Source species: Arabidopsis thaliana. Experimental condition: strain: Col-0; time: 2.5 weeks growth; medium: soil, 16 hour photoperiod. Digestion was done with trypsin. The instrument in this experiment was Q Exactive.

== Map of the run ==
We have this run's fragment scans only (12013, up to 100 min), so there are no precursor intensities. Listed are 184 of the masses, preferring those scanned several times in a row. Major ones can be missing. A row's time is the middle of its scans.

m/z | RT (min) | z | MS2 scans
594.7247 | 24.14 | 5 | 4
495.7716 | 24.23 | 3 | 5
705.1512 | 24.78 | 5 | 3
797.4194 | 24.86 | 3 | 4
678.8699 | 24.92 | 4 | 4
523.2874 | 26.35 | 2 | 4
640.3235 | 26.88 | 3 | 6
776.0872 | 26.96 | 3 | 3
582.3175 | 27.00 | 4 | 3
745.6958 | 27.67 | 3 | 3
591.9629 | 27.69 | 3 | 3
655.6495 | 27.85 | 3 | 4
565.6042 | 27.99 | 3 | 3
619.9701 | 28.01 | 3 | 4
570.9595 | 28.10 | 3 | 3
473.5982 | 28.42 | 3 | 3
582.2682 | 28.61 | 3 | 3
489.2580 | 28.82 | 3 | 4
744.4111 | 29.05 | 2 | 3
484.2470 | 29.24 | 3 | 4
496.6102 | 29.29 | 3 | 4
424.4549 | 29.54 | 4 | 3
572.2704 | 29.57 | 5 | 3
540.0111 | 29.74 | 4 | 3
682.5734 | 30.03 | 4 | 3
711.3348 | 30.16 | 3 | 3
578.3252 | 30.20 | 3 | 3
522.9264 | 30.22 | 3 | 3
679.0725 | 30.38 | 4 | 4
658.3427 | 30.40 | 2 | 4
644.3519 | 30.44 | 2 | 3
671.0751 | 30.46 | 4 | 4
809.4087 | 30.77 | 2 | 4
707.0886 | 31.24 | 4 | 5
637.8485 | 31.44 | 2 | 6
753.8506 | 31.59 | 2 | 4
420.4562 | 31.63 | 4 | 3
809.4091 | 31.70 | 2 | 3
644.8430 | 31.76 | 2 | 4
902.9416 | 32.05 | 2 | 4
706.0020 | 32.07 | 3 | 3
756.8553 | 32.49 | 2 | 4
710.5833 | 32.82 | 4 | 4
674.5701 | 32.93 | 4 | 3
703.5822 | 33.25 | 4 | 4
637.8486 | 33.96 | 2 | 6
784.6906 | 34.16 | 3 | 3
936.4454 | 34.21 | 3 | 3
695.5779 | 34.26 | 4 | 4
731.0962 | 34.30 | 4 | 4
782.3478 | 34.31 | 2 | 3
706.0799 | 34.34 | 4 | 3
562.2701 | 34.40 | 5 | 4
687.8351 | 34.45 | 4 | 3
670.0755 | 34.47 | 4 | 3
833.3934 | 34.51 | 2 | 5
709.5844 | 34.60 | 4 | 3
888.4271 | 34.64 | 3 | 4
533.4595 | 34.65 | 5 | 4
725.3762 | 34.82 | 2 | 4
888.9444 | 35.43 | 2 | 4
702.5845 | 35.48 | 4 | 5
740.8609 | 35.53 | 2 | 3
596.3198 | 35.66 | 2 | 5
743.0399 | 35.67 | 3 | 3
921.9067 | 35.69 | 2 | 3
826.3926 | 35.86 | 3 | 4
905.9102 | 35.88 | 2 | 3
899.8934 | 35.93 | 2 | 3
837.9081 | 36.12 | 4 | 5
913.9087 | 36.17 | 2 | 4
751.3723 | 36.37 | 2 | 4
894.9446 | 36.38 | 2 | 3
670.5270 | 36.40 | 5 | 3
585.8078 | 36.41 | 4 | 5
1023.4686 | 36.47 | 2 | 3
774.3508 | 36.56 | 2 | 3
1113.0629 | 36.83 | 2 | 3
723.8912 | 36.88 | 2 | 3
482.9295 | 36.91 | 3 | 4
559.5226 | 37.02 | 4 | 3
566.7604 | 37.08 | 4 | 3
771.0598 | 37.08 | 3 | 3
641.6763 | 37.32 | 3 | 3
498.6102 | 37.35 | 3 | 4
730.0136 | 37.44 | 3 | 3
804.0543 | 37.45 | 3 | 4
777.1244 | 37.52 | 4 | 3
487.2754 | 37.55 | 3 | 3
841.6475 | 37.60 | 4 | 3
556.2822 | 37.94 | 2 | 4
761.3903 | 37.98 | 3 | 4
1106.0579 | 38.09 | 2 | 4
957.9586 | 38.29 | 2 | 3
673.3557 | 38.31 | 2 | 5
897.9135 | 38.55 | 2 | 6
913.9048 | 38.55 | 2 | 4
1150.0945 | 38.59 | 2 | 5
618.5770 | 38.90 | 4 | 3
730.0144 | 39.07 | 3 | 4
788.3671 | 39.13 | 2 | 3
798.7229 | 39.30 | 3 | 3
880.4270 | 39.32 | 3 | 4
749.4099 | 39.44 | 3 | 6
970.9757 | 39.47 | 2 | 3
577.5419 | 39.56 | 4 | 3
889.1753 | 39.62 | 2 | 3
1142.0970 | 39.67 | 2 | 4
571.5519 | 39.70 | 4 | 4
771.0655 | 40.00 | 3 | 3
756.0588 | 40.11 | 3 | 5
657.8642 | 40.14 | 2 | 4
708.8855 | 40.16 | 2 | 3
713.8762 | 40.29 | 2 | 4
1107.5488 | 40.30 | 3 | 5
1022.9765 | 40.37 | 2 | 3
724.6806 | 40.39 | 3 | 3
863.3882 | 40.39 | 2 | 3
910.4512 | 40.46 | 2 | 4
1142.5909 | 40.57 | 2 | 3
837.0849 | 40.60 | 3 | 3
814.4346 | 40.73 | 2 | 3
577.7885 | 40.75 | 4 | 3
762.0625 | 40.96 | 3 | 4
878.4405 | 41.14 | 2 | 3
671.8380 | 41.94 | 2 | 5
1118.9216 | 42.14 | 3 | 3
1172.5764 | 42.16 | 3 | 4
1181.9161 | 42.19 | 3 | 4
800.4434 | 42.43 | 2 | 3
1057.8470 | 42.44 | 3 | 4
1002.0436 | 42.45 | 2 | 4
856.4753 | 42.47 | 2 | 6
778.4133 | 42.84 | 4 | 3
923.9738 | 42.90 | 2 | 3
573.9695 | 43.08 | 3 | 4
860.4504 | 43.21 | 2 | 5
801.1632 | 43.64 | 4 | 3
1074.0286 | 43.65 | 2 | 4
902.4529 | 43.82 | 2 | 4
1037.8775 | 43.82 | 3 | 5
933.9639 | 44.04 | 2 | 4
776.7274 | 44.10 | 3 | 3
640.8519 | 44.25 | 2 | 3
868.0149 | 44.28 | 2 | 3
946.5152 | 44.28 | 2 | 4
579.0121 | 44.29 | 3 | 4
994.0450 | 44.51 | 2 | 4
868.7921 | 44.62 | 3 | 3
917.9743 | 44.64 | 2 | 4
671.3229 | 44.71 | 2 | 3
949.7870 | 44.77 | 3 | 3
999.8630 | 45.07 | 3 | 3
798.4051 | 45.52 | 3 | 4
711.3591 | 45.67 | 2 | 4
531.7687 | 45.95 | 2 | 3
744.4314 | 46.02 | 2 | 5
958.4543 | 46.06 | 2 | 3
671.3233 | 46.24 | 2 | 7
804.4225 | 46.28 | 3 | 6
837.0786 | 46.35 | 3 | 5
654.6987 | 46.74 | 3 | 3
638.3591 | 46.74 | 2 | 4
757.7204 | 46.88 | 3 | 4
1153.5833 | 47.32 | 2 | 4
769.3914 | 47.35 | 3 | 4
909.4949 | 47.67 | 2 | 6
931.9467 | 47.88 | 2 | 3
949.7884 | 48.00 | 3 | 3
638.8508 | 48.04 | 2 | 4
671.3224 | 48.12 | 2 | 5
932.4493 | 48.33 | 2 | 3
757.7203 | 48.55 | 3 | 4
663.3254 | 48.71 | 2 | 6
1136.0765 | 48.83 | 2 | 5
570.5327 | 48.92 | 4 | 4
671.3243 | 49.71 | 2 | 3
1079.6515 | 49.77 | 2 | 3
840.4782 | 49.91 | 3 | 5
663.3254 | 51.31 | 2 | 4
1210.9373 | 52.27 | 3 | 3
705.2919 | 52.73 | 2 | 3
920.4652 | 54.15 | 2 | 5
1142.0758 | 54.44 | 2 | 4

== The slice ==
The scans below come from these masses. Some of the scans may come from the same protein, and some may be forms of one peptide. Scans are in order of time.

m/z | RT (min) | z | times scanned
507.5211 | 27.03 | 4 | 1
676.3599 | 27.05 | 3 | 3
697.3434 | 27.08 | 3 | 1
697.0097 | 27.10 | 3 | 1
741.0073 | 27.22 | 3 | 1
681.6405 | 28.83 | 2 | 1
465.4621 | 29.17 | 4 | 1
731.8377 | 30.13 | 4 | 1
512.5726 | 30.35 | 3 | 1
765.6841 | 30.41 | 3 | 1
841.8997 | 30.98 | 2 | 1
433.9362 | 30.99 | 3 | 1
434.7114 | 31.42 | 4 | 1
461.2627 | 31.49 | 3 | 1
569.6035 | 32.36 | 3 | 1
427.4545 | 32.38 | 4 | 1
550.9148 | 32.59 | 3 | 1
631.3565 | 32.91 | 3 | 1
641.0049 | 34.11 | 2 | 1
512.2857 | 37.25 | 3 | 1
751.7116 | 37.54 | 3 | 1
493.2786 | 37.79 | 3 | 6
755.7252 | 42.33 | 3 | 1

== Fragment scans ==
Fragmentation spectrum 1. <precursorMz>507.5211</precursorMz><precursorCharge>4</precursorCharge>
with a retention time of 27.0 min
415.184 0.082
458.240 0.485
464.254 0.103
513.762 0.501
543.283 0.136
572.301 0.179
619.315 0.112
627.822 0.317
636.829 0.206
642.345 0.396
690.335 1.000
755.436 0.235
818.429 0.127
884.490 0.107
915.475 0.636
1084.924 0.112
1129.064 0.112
Candidates, best first:
1. VKDVEALEVEPKPETSEK 90%
Annotated peaks: y6 690.335, y7 818.429, y8 915.475, y8²⁺ 458.240, y10²⁺ 572.301, y11²⁺ 636.829, b6 642.345, b7 755.436, b8 884.490, y9-H2O²⁺ 513.762, y11-H2O²⁺ 627.822, int(DVEA) 415.184

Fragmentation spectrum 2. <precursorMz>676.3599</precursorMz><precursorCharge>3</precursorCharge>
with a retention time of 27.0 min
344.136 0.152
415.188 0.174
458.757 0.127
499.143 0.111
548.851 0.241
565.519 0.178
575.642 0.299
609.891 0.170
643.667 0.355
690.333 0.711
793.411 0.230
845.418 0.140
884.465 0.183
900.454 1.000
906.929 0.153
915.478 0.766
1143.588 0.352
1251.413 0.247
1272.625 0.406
Candidates, best first:
1. VKDVEALEVEPKPETSEK 90%
Annotated peaks: y6 690.333, y8 915.478, y10 1143.588, y11 1272.625, y14²⁺ 793.411, y16²⁺ 900.454, b8 884.465

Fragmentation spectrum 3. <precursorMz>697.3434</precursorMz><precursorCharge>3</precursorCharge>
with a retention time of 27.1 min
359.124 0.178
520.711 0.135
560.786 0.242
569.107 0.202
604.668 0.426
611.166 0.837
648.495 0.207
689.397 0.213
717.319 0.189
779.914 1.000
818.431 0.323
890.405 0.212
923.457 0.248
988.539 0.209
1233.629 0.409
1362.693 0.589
Candidates, best first:
1. DQDATPVESSAAVETSTRPK via the M+1 peak 90%
Annotated peaks: y6 689.397, y7 818.431, y9 988.539, y12 1233.629, y13 1362.693, y15²⁺ 779.914, y18²⁺ 923.457, b3 359.124

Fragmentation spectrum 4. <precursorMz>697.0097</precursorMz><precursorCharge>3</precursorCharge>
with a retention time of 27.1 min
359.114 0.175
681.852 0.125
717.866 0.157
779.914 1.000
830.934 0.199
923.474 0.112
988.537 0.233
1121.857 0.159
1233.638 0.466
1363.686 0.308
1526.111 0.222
Candidates, best first:
1. DQDATPVESSAAVETSTRPK 90%
Annotated peaks: y9 988.537, y12 1233.638, y13²⁺ 681.852, y15²⁺ 779.914, y18²⁺ 923.474, b3 359.114

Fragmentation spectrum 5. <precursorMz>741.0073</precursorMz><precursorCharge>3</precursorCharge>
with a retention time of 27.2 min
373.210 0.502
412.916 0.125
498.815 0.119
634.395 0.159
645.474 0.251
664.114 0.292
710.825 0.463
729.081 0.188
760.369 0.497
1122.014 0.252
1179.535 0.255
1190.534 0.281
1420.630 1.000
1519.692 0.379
Candidates, best first:
1. NEETEVVTETNEEKTDPEK 60%
Annotated peaks: y3 373.210, y10 1190.534, y12 1420.630, y12²⁺ 710.825, y13 1519.692, y13²⁺ 760.369

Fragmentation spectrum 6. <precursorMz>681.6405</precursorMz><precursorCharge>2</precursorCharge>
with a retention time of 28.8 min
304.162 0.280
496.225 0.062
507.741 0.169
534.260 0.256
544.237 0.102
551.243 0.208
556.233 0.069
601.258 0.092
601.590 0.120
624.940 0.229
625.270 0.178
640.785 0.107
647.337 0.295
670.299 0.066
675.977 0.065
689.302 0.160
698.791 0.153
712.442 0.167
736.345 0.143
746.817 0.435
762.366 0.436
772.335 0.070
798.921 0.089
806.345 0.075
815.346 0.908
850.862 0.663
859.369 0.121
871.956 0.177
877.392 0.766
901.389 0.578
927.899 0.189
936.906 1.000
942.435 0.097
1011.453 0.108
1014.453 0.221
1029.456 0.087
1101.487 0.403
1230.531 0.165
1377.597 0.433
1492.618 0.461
Candidates, best first: no confident match

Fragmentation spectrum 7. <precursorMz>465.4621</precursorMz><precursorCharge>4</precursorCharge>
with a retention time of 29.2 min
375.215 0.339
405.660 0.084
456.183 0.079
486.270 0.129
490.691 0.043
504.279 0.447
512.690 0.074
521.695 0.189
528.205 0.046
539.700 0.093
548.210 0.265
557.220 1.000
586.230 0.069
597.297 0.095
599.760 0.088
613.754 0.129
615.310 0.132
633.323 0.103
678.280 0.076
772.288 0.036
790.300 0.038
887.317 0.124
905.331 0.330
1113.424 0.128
Candidates, best first:
1. AHDFDSHTSDLEEISR 90%
Annotated peaks: y4 504.279, y5 633.323, b5 586.230, b7²⁺ 405.660, b8²⁺ 456.183, b10 1113.424, b10²⁺ 557.220, b11²⁺ 613.754, b12²⁺ 678.280, y4-H2O 486.270, y5-H2O 615.310, b9-H2O²⁺ 490.691, b10-H2O²⁺ 548.210

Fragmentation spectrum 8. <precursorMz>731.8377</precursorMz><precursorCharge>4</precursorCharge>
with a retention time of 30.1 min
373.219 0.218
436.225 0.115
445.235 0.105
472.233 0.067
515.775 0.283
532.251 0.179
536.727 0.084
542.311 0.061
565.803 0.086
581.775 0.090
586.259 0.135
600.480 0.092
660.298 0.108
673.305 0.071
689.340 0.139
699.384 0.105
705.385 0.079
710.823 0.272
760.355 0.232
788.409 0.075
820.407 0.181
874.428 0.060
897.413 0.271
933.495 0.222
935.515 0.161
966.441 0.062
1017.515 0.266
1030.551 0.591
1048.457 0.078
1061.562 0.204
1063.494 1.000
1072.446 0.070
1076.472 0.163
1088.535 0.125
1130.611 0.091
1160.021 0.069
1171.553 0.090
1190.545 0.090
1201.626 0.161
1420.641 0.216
Candidates, best first:
1. SFPDEKNEETEVVTETNEEKTDPEK 90%
Annotated peaks: y10 1190.545, y11²⁺ 660.298, y12 1420.641, y12²⁺ 710.823, y13²⁺ 760.355, y15²⁺ 874.428, y23³⁺ 897.413, y23⁴⁺ 673.305, b9 1076.472, b17-H2O²⁺ 966.441, b20-NH3²⁺ 1160.021, a9 1048.457

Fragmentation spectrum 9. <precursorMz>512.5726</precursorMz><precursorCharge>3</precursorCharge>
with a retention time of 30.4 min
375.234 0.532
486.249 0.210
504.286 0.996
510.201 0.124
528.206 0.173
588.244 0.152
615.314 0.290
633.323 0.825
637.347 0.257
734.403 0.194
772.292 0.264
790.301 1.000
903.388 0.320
Compared with scan 7, this peptide measures about 323.12 Da lighter. Shared peaks include that scan's y4 and y5. Moved by the same mass: that scan's b10 to 790.301 (b7 here).
Candidates, best first:
1. FDSHTSDLEEISR 90%
Annotated peaks: y3 375.234, y4 504.286, y5 633.323, b5 588.244, b7 790.301, b8 903.388, y5-H2O 615.314, b7-H2O 772.292

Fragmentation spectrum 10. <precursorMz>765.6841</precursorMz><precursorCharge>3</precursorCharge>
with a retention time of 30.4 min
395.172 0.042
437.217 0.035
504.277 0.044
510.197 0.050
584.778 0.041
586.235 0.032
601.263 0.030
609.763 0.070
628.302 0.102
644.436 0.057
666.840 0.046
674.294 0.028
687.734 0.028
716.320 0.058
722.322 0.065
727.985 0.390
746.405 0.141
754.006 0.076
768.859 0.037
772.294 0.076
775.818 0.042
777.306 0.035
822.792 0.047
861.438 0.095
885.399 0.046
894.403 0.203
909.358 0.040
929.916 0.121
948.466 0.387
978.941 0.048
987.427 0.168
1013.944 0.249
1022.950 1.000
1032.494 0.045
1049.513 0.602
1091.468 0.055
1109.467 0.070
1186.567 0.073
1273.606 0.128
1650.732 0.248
Candidates, best first:
1. LHADAHDFDSHTSDLEEISR 99%
Annotated peaks: y4 504.277, y6 746.405, y7 861.438, y8 948.466, y9 1049.513, y10 1186.567, y11 1273.606, y14 1650.732, y15²⁺ 894.403, y16²⁺ 929.916, y17²⁺ 987.427, y18²⁺ 1022.950, y19²⁺ 1091.468, y19³⁺ 727.985, b4 437.217, b10 1109.467, b12²⁺ 674.294, y9-NH3 1032.494, y10-H2O²⁺ 584.778, y11-H2O²⁺ 628.302, y15-H2O²⁺ 885.399, y18-H2O²⁺ 1013.944

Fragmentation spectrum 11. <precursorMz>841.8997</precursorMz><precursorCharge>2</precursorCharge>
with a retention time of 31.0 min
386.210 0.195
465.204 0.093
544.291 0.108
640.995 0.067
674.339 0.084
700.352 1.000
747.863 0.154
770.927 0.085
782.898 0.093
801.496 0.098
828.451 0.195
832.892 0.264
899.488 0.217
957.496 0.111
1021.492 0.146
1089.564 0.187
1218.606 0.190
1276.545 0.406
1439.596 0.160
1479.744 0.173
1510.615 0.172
Candidates, best first:
1. TSFEEW[+3.9949]AKPGHFSR 40%
Annotated peaks: y6 700.352, y7 828.451, y8 899.488, y9 1089.564, y10 1218.606, y12²⁺ 747.863, b4 465.204, p-H2O²⁺ 832.892

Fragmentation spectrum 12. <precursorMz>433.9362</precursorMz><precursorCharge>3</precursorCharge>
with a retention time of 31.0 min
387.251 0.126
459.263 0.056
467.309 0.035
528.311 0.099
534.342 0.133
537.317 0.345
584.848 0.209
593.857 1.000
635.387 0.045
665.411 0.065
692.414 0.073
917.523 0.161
Candidates, best first:
1. ILRPQGTFIVR 99%
Annotated peaks: y4 534.342, y5 635.387, y6 692.414, y8 917.523, y8²⁺ 459.263, y9²⁺ 537.317, y10²⁺ 593.857, b6 665.411, y9-H2O²⁺ 528.311, y10-H2O²⁺ 584.848

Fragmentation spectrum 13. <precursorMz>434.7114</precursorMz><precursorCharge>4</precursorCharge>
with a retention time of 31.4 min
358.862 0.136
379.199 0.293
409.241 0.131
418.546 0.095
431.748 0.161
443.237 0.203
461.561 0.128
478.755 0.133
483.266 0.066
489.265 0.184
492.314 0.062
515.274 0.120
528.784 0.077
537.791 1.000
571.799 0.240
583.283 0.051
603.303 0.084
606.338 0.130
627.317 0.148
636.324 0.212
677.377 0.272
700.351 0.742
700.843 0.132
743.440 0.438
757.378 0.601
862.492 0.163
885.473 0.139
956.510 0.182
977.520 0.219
Candidates, best first:
1. TSFEEWAKPGH[+57.0215]FSR 65%
Annotated peaks: y4 603.303, y6 757.378, y7 885.473, y7²⁺ 443.237, y8 956.510, y8²⁺ 478.755, y9²⁺ 571.799, y10²⁺ 636.324, y11²⁺ 700.843, y10-H2O²⁺ 627.317

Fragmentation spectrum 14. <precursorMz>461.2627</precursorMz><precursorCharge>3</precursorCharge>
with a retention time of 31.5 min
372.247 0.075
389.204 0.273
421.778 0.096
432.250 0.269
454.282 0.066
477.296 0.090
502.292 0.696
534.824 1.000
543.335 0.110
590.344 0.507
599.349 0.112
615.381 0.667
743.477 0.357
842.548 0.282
Candidates, best first:
1. SPEPEVKILVDR 99%
Annotated peaks: y4 502.292, y5 615.381, y6 743.477, y6²⁺ 372.247, y7 842.548, y7²⁺ 421.778, y9²⁺ 534.824, y10²⁺ 599.349, y11³⁺ 432.250, y8-H2O²⁺ 477.296, y10-H2O²⁺ 590.344

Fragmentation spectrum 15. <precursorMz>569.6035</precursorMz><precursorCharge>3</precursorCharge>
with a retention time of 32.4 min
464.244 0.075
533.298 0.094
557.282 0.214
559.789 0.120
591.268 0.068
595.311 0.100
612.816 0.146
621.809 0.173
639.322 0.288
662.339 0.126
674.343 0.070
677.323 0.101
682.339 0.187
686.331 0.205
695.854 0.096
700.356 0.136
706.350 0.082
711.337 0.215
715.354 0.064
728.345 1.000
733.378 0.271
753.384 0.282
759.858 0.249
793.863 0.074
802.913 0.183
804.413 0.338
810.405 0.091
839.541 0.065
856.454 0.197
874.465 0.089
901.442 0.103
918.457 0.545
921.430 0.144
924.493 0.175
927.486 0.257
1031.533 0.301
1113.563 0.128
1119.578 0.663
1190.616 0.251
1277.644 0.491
Candidates, best first:
1. TSFEEWAKPGHFS[+27.9949]R 75%
2. TSFEEWAK[+27.9949]PGHFSR 5%
Annotated peaks (top candidate): y6 728.345, y7 856.454, y8 927.486, y8²⁺ 464.244, y9 1113.563, y9²⁺ 557.282, y10²⁺ 621.809, y11²⁺ 686.331, y12²⁺ 759.858, y11-H2O²⁺ 677.323

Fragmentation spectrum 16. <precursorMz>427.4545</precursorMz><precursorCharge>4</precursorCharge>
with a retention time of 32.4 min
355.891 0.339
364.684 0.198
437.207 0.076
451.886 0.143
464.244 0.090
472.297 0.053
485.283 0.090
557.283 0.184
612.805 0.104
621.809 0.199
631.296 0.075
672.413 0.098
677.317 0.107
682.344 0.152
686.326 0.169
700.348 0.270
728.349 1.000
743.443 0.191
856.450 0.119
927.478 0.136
Candidates, best first:
1. TSFEEWAKPGHFS[+27.9949]R 85%
Annotated peaks: y5 631.296, y6 728.349, y7 856.450, y8 927.478, y8²⁺ 464.244, y9²⁺ 557.283, y10²⁺ 621.809, y11²⁺ 686.326, y10-H2O²⁺ 612.805, y11-H2O²⁺ 677.317

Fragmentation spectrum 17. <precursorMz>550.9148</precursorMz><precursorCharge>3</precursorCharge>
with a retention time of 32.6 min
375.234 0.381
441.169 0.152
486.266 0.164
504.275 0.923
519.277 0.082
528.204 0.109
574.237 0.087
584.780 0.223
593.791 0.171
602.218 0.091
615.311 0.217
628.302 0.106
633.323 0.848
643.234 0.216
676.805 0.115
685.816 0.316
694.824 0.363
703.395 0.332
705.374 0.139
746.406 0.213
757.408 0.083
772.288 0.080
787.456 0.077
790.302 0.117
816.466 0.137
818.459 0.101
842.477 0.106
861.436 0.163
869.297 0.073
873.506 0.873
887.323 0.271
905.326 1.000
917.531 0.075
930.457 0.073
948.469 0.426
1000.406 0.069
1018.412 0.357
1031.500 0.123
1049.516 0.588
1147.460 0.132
Compared with scan 9, this peptide measures about 115.03 Da heavier. Recurring here: scan 9's y3, y4 and y5. Moved by the same mass: scan 9's b7 to 905.326 (b8 here), b8 to 1018.412 (b9 here).
Candidates, best first:
1. DFDSHTSDLEEISR 99%
Annotated peaks: y3 375.234, y4 504.275, y5 633.323, y6 746.406, y7 861.436, y8 948.469, y9 1049.516, y10²⁺ 593.791, y12²⁺ 694.824, b5 602.218, b7 790.302, b8 905.326, b9 1018.412, b10 1147.460, b10²⁺ 574.237, y4-H2O 486.266, y5-H2O 615.311, y8-H2O 930.457, y9-H2O 1031.500, y10-H2O²⁺ 584.780, y11-H2O²⁺ 628.302, y12-H2O²⁺ 685.816, b7-H2O 772.288, b8-H2O 887.323, b9-H2O 1000.406

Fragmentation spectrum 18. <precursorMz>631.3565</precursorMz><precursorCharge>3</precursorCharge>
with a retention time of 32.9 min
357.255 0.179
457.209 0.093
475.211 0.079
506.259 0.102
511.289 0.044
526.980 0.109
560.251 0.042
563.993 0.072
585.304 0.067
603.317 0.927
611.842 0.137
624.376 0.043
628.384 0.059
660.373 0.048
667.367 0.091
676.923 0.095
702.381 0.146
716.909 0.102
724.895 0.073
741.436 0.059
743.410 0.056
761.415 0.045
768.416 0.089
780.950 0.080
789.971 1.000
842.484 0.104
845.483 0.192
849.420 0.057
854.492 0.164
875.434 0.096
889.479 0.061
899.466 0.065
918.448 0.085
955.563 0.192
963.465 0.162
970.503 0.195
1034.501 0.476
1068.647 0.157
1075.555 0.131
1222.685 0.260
Relative to scan 14, this peptide measures about 510.28 Da heavier. Shifted by that mass, divided by the ion's charge: that scan's y7²⁺ to 676.923 (y11²⁺ here), y9²⁺ to 789.971 (y13²⁺ here), y10²⁺ to 854.492 (y14²⁺ here).
Candidates, best first:
1. SPEPEVK[+57.0215]ILVDRDPIK 70%
Annotated peaks: y3 357.255, y5 628.384, y6 743.410, y7 842.484, y8 955.563, y9 1068.647, y11²⁺ 676.923, y12²⁺ 741.436, y13²⁺ 789.971, y13³⁺ 526.980, y14²⁺ 854.492, b13²⁺ 768.416, y14-H2O²⁺ 845.483, b12-NH3²⁺ 702.381, int(PEVK[+57.0215]) 511.289, int(PEVK[+57.0215]I) 624.376

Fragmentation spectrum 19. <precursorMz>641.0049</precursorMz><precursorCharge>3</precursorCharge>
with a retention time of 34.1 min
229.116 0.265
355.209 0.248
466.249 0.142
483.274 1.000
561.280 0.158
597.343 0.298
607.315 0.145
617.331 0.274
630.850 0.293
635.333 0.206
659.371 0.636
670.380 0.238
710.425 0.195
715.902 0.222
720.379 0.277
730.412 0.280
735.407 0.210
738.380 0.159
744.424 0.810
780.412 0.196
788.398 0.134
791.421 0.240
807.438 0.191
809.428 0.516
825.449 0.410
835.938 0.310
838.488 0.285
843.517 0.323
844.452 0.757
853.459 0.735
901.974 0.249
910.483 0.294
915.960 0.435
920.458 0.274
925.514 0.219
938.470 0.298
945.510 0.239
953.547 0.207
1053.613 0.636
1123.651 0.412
Candidates, best first:
1. TNW[+31.9898]GIGHGIKDILEAHK 90%
Annotated peaks: y3 355.209, y5 597.343, y6 710.425, y7 825.449, y8 953.547, y10 1123.651, y12²⁺ 659.371, y14²⁺ 744.424, y15²⁺ 853.459, y16²⁺ 910.483, y4-H2O 466.249, y7-H2O 807.438, y15-H2O²⁺ 844.452, y16-NH3²⁺ 901.974, p-NH3³⁺ 635.333

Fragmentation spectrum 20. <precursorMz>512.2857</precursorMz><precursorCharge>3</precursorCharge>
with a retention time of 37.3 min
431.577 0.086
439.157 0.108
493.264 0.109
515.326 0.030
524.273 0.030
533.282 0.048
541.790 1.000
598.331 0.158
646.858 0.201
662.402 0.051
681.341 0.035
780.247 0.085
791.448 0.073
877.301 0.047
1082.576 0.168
Candidates, best first:
1. EIPLPH[+57.0215]EFILNR 70%
Annotated peaks: y4 515.326, y5 662.402, y6 791.448, y7²⁺ 493.264, y8 1082.576, y8²⁺ 541.790, y9²⁺ 598.331, y10²⁺ 646.858, y10³⁺ 431.577, y8-NH3²⁺ 533.282

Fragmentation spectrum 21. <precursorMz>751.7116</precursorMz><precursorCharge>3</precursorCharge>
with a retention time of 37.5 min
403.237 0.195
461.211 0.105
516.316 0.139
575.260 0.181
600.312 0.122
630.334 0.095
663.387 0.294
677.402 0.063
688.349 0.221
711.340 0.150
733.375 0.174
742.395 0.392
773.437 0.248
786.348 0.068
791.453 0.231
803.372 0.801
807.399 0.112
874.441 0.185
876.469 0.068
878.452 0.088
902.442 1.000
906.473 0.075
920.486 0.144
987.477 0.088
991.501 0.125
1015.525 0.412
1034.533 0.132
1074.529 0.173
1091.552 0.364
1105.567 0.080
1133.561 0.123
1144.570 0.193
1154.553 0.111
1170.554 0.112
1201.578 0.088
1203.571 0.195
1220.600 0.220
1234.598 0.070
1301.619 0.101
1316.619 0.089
Candidates, best first: none found

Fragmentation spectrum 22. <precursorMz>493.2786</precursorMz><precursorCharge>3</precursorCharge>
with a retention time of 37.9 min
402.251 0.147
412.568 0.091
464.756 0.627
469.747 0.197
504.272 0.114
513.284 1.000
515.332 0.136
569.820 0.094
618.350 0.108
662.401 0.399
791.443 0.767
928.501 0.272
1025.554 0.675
Candidates, best first:
1. EIPLPHEFILNR 99%
Annotated peaks: y3 402.251, y4 515.332, y5 662.401, y6 791.443, y7 928.501, y7²⁺ 464.756, y8 1025.554, y8²⁺ 513.284, y9²⁺ 569.820, y10²⁺ 618.350, y10³⁺ 412.568, y8-H2O²⁺ 504.272

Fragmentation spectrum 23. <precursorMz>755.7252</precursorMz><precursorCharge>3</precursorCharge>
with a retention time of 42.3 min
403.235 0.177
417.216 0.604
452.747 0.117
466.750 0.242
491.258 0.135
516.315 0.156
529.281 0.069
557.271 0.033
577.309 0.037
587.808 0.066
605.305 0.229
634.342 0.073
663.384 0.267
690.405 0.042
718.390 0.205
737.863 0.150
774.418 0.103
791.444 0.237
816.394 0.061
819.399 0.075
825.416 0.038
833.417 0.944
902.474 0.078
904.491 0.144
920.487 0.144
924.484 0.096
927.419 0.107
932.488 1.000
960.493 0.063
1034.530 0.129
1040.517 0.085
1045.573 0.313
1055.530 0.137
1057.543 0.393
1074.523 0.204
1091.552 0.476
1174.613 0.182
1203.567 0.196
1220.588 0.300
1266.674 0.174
Candidates, best first: unidentified

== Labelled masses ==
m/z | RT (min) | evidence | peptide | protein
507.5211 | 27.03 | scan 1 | VKDVEALEVEPKPETSEK | Neurofilament protein-like protein (F4J9K9)
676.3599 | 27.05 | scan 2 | VKDVEALEVEPKPETSEK | Neurofilament protein-like protein (F4J9K9)
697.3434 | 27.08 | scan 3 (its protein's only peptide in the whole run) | DQDATPVESSAAVETSTRPK via the M+1 peak | ROS1 (rests on one peptide)
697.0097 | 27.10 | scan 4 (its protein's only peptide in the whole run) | DQDATPVESSAAVETSTRPK | ROS1 (rests on one peptide)
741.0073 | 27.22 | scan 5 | NEETEVVTETNEEKTDPEK (uncertain) | At1g29470, if the peptide is right
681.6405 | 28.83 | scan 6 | no label | -
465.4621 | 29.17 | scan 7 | AHDFDSHTSDLEEISR | psaA
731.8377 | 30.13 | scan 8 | SFPDEKNEETEVVTETNEEKTDPEK | At1g29470
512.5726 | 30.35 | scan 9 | FDSHTSDLEEISR | psaA
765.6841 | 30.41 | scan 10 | LHADAHDFDSHTSDLEEISR | psaA
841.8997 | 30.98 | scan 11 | TSFEEW[+3.9949]AKPGHFSR (only a guess) | psaA, if the peptide is right
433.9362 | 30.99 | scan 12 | ILRPQGTFIVR | At1g29470
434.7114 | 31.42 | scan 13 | TSFEEWAKPGH[+57.0215]FSR (uncertain) | psaA, if the peptide is right
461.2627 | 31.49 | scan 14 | SPEPEVKILVDR | psaA
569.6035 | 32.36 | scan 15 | TSFEEWAKPGHFS[+27.9949]R (uncertain) | psaA, if the peptide is right
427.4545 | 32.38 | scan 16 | TSFEEWAKPGHFS[+27.9949]R | psaA
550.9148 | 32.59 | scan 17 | DFDSHTSDLEEISR | psaA
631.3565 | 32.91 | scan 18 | SPEPEVK[+57.0215]ILVDRDPIK (uncertain) | psaA, if the peptide is right
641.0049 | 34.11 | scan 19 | TNW[+31.9898]GIGHGIKDILEAHK | psaA
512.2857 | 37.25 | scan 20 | EIPLPH[+57.0215]EFILNR (uncertain) | psaA, if the peptide is right
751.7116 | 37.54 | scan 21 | no label | -
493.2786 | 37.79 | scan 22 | EIPLPHEFILNR | psaA
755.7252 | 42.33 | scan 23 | no label | -

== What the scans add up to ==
- Scans 7, 9, 10, 14, 16, 17, 19 and 22: 8 peptides of Photosystem I P700 chlorophyll a apoprotein A1 (psaA, P56766). These scans cover residues 5-16, 21-34, 49-68, 233-244 and 311-327 of its 750 residues. Scans 11, 13, 15, 18 and 20 may belong here too.
- Scans 8 and 12: 2 peptides of Probable methyltransferase PMT24 (At1g29470, Q6NPR7). These scans cover residues 77-101 and 708-718 of its 770 residues. Scan 5 may belong here too.